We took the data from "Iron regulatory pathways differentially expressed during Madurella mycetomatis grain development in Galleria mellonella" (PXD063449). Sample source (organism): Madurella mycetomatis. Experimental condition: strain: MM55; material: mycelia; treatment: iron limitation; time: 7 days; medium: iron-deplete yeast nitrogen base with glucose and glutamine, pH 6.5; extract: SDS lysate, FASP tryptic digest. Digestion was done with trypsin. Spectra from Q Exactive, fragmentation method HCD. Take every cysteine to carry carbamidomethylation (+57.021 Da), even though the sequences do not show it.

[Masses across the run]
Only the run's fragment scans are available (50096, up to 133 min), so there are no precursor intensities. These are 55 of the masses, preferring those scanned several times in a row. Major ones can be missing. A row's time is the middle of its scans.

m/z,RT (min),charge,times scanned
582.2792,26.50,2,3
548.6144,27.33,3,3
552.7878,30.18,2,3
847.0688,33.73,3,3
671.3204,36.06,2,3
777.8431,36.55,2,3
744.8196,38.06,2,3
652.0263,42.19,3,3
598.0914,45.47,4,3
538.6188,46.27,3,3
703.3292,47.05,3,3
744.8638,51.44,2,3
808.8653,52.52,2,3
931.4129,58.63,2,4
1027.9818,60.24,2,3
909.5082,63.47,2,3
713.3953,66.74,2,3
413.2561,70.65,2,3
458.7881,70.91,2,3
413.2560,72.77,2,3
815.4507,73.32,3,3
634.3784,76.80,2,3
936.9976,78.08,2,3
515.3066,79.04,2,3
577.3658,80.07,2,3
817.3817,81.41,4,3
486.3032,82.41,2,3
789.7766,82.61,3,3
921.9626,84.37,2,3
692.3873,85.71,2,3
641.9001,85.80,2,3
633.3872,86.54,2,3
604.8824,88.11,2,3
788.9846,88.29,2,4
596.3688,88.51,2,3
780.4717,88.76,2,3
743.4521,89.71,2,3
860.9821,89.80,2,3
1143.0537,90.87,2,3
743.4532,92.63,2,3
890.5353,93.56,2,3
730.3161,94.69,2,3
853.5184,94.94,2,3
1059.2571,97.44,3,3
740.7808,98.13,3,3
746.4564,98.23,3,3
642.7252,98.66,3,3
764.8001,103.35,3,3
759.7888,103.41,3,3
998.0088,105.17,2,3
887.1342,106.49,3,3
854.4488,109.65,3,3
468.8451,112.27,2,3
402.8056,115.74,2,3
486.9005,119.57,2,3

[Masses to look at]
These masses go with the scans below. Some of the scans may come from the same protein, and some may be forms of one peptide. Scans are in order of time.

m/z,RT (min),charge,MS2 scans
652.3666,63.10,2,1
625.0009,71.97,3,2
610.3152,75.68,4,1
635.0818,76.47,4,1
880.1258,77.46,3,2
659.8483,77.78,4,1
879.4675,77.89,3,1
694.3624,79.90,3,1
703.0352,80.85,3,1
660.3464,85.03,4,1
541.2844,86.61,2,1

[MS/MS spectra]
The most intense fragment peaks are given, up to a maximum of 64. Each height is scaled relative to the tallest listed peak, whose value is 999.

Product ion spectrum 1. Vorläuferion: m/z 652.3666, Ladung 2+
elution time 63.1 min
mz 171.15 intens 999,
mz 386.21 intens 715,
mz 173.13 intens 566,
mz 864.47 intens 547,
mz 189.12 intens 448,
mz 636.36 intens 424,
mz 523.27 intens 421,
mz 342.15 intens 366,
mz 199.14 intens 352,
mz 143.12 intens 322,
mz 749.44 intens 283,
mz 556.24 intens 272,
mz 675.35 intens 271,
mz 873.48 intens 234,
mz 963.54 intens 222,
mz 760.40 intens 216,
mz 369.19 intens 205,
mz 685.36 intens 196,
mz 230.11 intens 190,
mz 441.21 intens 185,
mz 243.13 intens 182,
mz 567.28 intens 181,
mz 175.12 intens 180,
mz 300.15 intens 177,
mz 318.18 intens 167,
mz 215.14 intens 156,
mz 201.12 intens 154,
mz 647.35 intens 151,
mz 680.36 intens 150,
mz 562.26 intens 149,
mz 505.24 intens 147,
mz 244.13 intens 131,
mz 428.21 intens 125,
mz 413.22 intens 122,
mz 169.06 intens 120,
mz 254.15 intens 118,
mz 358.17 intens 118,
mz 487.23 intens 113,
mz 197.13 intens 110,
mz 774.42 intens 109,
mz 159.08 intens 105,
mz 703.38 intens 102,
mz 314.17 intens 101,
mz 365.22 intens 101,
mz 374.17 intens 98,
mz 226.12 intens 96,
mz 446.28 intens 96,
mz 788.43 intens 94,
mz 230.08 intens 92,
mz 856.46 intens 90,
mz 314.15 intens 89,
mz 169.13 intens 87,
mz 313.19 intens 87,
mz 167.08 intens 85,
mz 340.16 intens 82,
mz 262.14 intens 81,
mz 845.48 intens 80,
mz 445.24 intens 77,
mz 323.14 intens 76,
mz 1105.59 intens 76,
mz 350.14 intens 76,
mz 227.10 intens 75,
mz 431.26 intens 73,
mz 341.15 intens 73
Assigned peaks: a2 (171.15); y2 (189.12); b2 (199.14); y3-H2O (300.15); b3 (313.19); internal-FGI (318.18); internal-NDK (358.17); b4 (428.21); internal-FGII (431.26); internal-KFGI (446.28); internal-NDKF (505.24); b6-H2O (685.36); b6 (703.38); b7 (760.40); a8 (845.48); b8-NH3 (856.46); b8 (873.48); y10 (1105.59)
Call: VVNDKFGIIEGL
Confidence: firm

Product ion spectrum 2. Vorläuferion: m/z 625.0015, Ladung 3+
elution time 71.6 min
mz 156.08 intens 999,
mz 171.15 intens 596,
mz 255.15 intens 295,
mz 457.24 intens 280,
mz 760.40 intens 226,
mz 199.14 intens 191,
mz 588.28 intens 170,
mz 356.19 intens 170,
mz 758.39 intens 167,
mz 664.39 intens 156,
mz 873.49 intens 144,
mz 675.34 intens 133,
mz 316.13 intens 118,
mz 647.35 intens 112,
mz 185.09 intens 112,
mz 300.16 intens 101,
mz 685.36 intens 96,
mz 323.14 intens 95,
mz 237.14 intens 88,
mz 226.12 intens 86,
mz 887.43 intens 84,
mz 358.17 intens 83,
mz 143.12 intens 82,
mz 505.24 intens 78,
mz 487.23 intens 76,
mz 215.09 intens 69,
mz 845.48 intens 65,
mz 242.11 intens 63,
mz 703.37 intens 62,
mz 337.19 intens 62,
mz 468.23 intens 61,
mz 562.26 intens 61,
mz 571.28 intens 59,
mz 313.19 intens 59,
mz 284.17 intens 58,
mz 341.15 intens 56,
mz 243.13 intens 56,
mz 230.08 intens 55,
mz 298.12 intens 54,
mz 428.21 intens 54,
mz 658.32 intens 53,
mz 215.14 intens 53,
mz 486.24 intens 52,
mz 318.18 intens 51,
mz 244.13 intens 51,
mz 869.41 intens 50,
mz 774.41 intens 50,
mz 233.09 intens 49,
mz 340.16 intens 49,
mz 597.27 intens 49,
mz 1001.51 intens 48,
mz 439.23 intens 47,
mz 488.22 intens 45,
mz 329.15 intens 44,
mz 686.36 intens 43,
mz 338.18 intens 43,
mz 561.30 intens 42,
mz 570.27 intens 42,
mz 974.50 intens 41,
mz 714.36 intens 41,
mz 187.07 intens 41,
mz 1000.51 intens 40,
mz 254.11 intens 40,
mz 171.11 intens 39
Against scan 1, the neutral mass is about 569.26 Da heavier. The peaks in common include scan 1's b2, b3, b4, b6, b7 and b8. Moved by the same mass: scan 1's y2 to 758.39 (y7 here).
Assigned peaks: internal-GI-CO (143.12); y1 (156.08); internal-GI (171.11); a2 (171.15); internal-EG (187.07); b2 (199.14); internal-MT-H2O (215.09); internal-IE-CO (215.14); internal-ND (230.08); internal-MT (233.09); y2-H2O (237.14); internal-IE (243.13); internal-DK (244.13); y2 (255.15); internal-IEG (300.16); b3 (313.19); internal-FGI (318.18); internal-VND (329.15); y3-H2O (338.18); y3 (356.19); internal-NDK (358.17); b4 (428.21); y4-H2O (439.23); y4 (457.24); internal-NDKF (505.24); y5-H2O (570.27); y5 (588.28); b6-H2O (685.36); b6 (703.37); y7 (758.39); b7 (760.40); a8 (845.48); y8-H2O (869.41); b8 (873.49); y8 (887.43); y9 (1000.51); y9+i (1001.51)
Call: VVNDKFGIIEGLMTTVH
Confidence: firm

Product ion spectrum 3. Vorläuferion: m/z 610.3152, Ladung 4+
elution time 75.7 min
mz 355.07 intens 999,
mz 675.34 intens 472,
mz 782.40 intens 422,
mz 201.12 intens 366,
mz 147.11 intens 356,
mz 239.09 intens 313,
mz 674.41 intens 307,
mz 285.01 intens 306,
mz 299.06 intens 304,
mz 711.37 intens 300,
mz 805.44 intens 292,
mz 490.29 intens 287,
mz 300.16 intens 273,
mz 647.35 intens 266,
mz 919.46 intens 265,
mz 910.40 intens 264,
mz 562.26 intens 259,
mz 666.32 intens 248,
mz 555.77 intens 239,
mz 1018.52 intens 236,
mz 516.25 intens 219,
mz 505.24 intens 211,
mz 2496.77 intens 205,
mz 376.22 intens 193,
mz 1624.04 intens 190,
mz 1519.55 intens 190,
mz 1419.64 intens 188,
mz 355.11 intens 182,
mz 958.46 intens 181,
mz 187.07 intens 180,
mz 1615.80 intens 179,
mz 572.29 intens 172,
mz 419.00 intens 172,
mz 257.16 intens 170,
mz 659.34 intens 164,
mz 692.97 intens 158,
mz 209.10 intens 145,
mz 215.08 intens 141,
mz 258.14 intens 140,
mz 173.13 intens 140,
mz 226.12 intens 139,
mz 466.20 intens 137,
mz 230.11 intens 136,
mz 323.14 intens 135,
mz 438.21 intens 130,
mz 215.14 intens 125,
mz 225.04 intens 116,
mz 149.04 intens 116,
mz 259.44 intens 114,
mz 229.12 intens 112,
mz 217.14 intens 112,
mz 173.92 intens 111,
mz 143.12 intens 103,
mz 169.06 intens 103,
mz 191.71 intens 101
Assigned peaks: y1 (147.11); y2-H2O (257.16); y2-NH3 (258.14); y3 (376.22); b4 (505.24); b5 (562.26); a6 (647.35); b6 (675.34); y6 (711.37); y7 (782.40); y8 (919.46); y9 (1018.52)
Call: NDKFGIIEGLMTTVHAYTATQK
Confidence: good

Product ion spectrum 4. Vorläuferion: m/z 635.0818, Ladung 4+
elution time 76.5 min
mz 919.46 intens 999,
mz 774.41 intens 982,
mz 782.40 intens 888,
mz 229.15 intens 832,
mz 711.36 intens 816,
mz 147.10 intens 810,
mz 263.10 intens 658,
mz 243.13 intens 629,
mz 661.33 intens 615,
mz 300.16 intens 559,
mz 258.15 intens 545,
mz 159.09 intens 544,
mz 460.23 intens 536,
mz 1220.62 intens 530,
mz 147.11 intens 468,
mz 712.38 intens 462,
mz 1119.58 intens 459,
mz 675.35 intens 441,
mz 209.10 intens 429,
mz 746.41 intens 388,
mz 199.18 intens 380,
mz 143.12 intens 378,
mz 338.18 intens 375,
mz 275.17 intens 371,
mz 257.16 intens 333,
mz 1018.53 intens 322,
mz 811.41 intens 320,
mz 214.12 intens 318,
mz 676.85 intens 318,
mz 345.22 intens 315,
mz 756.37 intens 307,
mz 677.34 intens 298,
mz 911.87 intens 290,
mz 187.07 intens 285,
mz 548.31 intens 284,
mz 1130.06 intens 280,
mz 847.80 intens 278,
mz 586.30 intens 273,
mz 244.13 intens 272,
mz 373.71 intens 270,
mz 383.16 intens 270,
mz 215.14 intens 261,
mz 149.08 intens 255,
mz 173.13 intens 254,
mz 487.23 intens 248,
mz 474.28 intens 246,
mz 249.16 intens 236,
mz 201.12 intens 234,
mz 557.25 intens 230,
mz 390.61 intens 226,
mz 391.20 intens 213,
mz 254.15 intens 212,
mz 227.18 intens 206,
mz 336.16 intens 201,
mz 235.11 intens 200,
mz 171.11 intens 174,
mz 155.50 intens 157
Relative to scan 3, the neutral mass is about 99.07 Da heavier. Shared peaks include scan 3's y1, y6, y7, y8 and y9. Shifted by that mass: that scan's b5 to 661.33 (b6 here), b6 to 774.41 (b7 here).
Assigned peaks: y1 (147.11); b2 (214.12); y2-H2O (257.16); y2-NH3 (258.15); y2 (275.17); internal-IEG (300.16); internal-TVH (338.18); y8^2 (460.23); y5 (548.31); b5-H2O (586.30); b6 (661.33); y6 (711.36); a7 (746.41); b7 (774.41); y7 (782.40); y8 (919.46); y9 (1018.53); y10 (1119.58); y11 (1220.62)
Call: VNDKFGIIEGLMTTVHAYTATQK
Confidence: firm

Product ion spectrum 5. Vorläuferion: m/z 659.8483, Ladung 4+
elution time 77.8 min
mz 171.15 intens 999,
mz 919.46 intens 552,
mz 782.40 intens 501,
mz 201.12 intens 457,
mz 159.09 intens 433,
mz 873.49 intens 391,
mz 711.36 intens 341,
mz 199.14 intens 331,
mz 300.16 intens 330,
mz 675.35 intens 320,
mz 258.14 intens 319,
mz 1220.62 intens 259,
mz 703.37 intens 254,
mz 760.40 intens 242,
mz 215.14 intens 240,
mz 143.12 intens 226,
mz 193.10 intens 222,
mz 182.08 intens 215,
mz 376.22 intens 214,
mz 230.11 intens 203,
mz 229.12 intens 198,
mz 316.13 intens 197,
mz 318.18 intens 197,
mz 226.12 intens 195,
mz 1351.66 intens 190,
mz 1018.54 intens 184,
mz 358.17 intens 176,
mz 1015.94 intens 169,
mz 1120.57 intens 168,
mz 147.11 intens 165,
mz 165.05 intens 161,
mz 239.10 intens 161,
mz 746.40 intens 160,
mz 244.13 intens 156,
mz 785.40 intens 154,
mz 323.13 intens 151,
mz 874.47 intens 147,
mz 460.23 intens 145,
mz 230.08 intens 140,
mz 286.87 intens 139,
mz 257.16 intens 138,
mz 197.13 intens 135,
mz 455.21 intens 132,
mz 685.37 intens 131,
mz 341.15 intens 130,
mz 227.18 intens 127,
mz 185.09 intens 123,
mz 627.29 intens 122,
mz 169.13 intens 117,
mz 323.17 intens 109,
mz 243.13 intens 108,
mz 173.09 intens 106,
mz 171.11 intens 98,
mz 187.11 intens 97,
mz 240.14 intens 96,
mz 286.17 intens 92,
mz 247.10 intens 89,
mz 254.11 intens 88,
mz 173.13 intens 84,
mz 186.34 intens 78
Against scan 4, the neutral mass is about 99.07 Da heavier. The peaks in common include that scan's y1, y6, y7, y8, y8^2, y9 and y11. Shifted by that mass: scan 4's b6 to 760.40 (b7 here), b7 to 873.49 (b8 here).
Assigned peaks: internal-GI-CO (143.12); y1 (147.11); internal-GI (171.11); a2 (171.15); internal-TA (173.09); internal-TV-CO (173.13); b2 (199.14); internal-TV (201.12); internal-IE-CO (215.14); internal-II (227.18); internal-ND (230.08); internal-TQ (230.11); internal-IE (243.13); internal-DK (244.13); y2-H2O (257.16); y2-NH3 (258.14); internal-IEG (300.16); internal-FGI (318.18); internal-NDK (358.17); y3 (376.22); y8^2 (460.23); b6-H2O (685.37); b6 (703.37); y6 (711.36); b7 (760.40); y7 (782.40); b8 (873.49); y8 (919.46); y9 (1018.54); y11 (1220.62); y12 (1351.66)
Call: VVNDKFGIIEGLMTTVHAYTATQK
Confidence: firm

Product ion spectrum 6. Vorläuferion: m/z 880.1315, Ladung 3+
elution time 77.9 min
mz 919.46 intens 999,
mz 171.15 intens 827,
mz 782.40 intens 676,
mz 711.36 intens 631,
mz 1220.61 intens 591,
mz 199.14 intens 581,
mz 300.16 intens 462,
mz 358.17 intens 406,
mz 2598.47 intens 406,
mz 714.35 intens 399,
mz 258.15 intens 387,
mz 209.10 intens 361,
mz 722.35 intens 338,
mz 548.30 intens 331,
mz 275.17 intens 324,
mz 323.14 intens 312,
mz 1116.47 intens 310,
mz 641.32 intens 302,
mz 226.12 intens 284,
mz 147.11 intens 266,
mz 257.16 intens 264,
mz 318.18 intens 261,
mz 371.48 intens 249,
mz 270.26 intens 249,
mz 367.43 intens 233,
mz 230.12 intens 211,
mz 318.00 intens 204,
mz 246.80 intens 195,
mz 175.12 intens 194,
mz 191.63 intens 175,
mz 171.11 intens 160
Assigned peaks: y1 (147.11); internal-GI (171.11); a2 (171.15); b2 (199.14); internal-HA (209.10); y2-H2O (257.16); y2-NH3 (258.15); y2 (275.17); internal-IEG (300.16); internal-FGI (318.18); internal-NDK (358.17); y5 (548.30); y6 (711.36); y7 (782.40); y8 (919.46); y11 (1220.61)
Call: VVNDKFGIIEGLMTTVHAYTATQK with an M+2 precursor
Confidence: good

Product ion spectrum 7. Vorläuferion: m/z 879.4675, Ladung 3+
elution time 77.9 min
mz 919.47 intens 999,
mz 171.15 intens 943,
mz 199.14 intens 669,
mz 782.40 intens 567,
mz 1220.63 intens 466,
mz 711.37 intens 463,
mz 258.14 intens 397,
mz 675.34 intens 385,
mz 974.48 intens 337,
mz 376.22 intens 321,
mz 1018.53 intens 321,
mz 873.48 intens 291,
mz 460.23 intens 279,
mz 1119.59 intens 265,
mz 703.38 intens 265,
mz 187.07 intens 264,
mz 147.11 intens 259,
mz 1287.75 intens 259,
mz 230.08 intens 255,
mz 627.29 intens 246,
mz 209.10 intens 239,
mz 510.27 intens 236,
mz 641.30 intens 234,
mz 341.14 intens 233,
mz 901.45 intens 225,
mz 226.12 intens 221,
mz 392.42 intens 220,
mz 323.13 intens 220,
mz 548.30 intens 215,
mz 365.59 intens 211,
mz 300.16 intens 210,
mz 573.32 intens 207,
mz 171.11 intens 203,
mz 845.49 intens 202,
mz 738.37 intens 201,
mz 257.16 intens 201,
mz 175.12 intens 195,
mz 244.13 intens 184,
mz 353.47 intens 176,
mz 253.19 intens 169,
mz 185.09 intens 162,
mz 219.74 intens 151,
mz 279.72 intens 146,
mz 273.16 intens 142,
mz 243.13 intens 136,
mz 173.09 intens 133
The same neutral mass as scan 5, at another charge and at about the same time. The peaks in common include that scan's y1, y3, y6, y7, y8, y8^2, y9 and y11.
Assigned peaks: y1 (147.11); internal-GI (171.11); a2 (171.15); internal-TA (173.09); internal-EG (187.07); b2 (199.14); internal-HA (209.10); internal-ND (230.08); internal-IE (243.13); y2-H2O (257.16); y2-NH3 (258.14); internal-IEG (300.16); y3 (376.22); y8^2 (460.23); y5 (548.30); b6 (703.38); y6 (711.37); y7 (782.40); a8 (845.49); b8 (873.48); y8-H2O (901.45); y8 (919.47); y9 (1018.53); y10 (1119.59); y11 (1220.63)
Call: VVNDKFGIIEGLMTTVHAYTATQK
Confidence: good

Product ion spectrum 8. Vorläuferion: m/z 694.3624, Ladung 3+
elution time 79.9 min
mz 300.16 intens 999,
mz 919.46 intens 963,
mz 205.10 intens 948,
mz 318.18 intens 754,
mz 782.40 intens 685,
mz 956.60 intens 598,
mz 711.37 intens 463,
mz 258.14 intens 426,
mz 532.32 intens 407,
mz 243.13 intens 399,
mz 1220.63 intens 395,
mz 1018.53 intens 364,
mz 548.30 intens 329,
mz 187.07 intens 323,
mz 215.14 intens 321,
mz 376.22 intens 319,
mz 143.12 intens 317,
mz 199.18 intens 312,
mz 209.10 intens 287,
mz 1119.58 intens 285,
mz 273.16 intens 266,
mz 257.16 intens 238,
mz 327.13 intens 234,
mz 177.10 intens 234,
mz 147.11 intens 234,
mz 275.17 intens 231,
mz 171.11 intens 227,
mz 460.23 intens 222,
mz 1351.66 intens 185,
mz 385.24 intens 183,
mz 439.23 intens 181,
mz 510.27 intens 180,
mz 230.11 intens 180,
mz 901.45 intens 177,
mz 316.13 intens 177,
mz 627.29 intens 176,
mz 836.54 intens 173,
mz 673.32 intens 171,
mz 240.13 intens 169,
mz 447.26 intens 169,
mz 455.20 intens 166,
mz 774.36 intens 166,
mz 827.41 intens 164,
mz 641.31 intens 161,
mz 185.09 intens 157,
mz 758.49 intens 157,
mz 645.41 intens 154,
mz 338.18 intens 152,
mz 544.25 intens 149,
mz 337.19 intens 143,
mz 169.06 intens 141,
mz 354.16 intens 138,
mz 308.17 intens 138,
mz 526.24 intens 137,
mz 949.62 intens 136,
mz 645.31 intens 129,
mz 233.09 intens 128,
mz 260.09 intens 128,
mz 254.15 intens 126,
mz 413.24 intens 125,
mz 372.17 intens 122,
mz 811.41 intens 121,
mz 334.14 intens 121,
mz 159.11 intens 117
Against scan 3, the neutral mass is about 357.17 Da lighter. Recurring here: scan 3's y1, y3, y6, y7, y8 and y9. Shifted by that mass: scan 3's b5 to 205.10 (b2 here), b6 to 318.18 (b3 here).
Assigned peaks: internal-GI-CO (143.12); y1 (147.11); internal-EG-H2O (169.06); internal-GI (171.11); a2 (177.10); internal-EG (187.07); b2 (205.10); internal-HA (209.10); internal-IE-CO (215.14); internal-TQ (230.11); internal-MT (233.09); internal-IE (243.13); y2-H2O (257.16); y2-NH3 (258.14); y2 (275.17); internal-IEG (300.16); internal-VHA (308.17); internal-MTT-H2O (316.13); b3 (318.18); internal-MTT (334.14); internal-TVH (338.18); internal-HAY (372.17); y3 (376.22); internal-GIIE (413.24); internal-TTVH (439.23); y8^2 (460.23); y5 (548.30); y6 (711.37); y7 (782.40); y8-H2O (901.45); y8 (919.46); y9 (1018.53); y10 (1119.58); y11 (1220.63); y12 (1351.66)
Call: FGIIEGLMTTVHAYTATQK
Confidence: firm

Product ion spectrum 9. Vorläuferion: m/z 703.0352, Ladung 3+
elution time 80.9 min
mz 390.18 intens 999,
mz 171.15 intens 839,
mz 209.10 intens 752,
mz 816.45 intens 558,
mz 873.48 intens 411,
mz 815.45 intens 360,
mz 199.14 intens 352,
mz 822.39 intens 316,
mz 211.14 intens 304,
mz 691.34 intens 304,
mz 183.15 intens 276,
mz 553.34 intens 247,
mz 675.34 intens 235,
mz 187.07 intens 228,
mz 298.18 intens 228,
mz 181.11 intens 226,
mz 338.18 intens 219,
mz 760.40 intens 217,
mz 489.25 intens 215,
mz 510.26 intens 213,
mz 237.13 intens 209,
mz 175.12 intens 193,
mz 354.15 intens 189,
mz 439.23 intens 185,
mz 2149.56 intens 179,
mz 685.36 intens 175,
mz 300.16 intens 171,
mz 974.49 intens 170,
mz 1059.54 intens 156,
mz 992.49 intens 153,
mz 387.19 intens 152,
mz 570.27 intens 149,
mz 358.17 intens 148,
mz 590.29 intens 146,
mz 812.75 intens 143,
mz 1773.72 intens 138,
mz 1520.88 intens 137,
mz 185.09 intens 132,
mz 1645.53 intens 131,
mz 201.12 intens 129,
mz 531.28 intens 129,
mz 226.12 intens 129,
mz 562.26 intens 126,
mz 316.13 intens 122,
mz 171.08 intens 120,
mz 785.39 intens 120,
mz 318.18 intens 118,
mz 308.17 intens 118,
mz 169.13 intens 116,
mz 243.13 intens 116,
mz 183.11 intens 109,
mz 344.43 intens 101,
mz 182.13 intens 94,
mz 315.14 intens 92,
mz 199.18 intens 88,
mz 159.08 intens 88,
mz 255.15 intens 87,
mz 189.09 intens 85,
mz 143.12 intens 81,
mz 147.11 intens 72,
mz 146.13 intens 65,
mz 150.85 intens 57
Compared with scan 2, the neutral mass is about 234.10 Da heavier. Shared peaks include scan 2's b2, b7 and b8. Shifted by that mass: that scan's y1 to 390.18 (y3 here), y2 to 489.25 (y4 here), y3 to 590.29 (y5 here), y4 to 691.34 (y6 here), y5 to 822.39 (y7 here).
Assigned peaks: a2 (171.15); b2 (199.14); internal-IEG (300.16); internal-VHA (308.17); internal-FGI (318.18); internal-TVH (338.18); internal-NDK (358.17); y3 (390.18); internal-TTVH (439.23); y4 (489.25); y5 (590.29); b6-H2O (685.36); y6 (691.34); b7 (760.40); y7 (822.39); b8 (873.48); y9-H2O (974.49); y9 (992.49)
Call: VVNDKFGIIEGLMTTVHAY
Confidence: firm

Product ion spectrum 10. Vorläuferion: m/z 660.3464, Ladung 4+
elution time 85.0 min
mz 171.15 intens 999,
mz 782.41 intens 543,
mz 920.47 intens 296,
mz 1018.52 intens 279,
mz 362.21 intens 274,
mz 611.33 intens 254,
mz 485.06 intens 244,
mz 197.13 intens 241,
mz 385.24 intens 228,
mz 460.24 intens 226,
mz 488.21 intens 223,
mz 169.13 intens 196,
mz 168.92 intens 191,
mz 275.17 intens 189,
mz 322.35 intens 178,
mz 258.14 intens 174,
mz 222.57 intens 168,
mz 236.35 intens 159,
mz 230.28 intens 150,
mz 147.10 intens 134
Assigned peaks: a2 (171.15); y2-NH3 (258.14); y2 (275.17); y8^2 (460.24); y7 (782.41); y9 (1018.52)
Call: VVN[+0.9840]DKFGIIEGLMTTVHAYTATQK with an M+1 precursor
Confidence: tentative

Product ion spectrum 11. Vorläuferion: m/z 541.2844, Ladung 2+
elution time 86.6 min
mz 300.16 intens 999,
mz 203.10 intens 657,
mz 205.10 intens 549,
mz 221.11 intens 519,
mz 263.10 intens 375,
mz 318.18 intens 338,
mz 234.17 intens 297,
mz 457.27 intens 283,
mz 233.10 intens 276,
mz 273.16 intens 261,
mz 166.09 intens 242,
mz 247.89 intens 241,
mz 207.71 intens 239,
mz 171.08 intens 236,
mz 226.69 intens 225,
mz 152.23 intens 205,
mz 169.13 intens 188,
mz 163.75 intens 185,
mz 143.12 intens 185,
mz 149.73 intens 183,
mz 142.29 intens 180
Against scan 8, this peptide measures about 999.51 Da lighter. Recurring here: that scan's b2 and b3. Moved by the same mass: scan 8's y11 to 221.11 (y2 here).
Assigned peaks: y2-H2O (203.10); b2 (205.10); y2 (221.11); internal-IEG (300.16); b3 (318.18)
Call: FGIIEGLMTT
Confidence: tentative

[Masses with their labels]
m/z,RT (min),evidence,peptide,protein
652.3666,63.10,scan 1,VVNDKFGIIEGL,Glyceraldehyde-3-phosphate dehydrogenase (G0Z838)
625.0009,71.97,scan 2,VVNDKFGIIEGLMTTVH,Glyceraldehyde-3-phosphate dehydrogenase (G0Z838)
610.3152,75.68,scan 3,NDKFGIIEGLMTTVHAYTATQK,Glyceraldehyde-3-phosphate dehydrogenase (G0Z838)
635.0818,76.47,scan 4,VNDKFGIIEGLMTTVHAYTATQK,Glyceraldehyde-3-phosphate dehydrogenase (G0Z838)
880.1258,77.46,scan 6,VVNDKFGIIEGLMTTVHAYTATQK with an M+2 precursor,Glyceraldehyde-3-phosphate dehydrogenase (G0Z838)
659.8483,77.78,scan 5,VVNDKFGIIEGLMTTVHAYTATQK,Glyceraldehyde-3-phosphate dehydrogenase (G0Z838)
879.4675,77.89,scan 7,VVNDKFGIIEGLMTTVHAYTATQK,Glyceraldehyde-3-phosphate dehydrogenase (G0Z838)
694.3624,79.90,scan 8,FGIIEGLMTTVHAYTATQK,Glyceraldehyde-3-phosphate dehydrogenase (G0Z838)
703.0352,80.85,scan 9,VVNDKFGIIEGLMTTVHAY,Glyceraldehyde-3-phosphate dehydrogenase (G0Z838)
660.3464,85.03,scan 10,VVN[+0.9840]DKFGIIEGLMTTVHAYTATQK with an M+1 precursor (uncertain),"Glyceraldehyde-3-phosphate dehydrogenase (G0Z838), if the peptide is right"
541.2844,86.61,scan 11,FGIIEGLMTT (uncertain),"Glyceraldehyde-3-phosphate dehydrogenase (G0Z838), if the peptide is right"

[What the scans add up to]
- Scans 1, 2, 3, 4, 5, 6, 7, 8 and 9: 7 peptides of Glyceraldehyde-3-phosphate dehydrogenase (MMYC01_202119, G0Z838). These scans cover residues 162-185 of its 337 residues. Scans 10 and 11 may belong here too.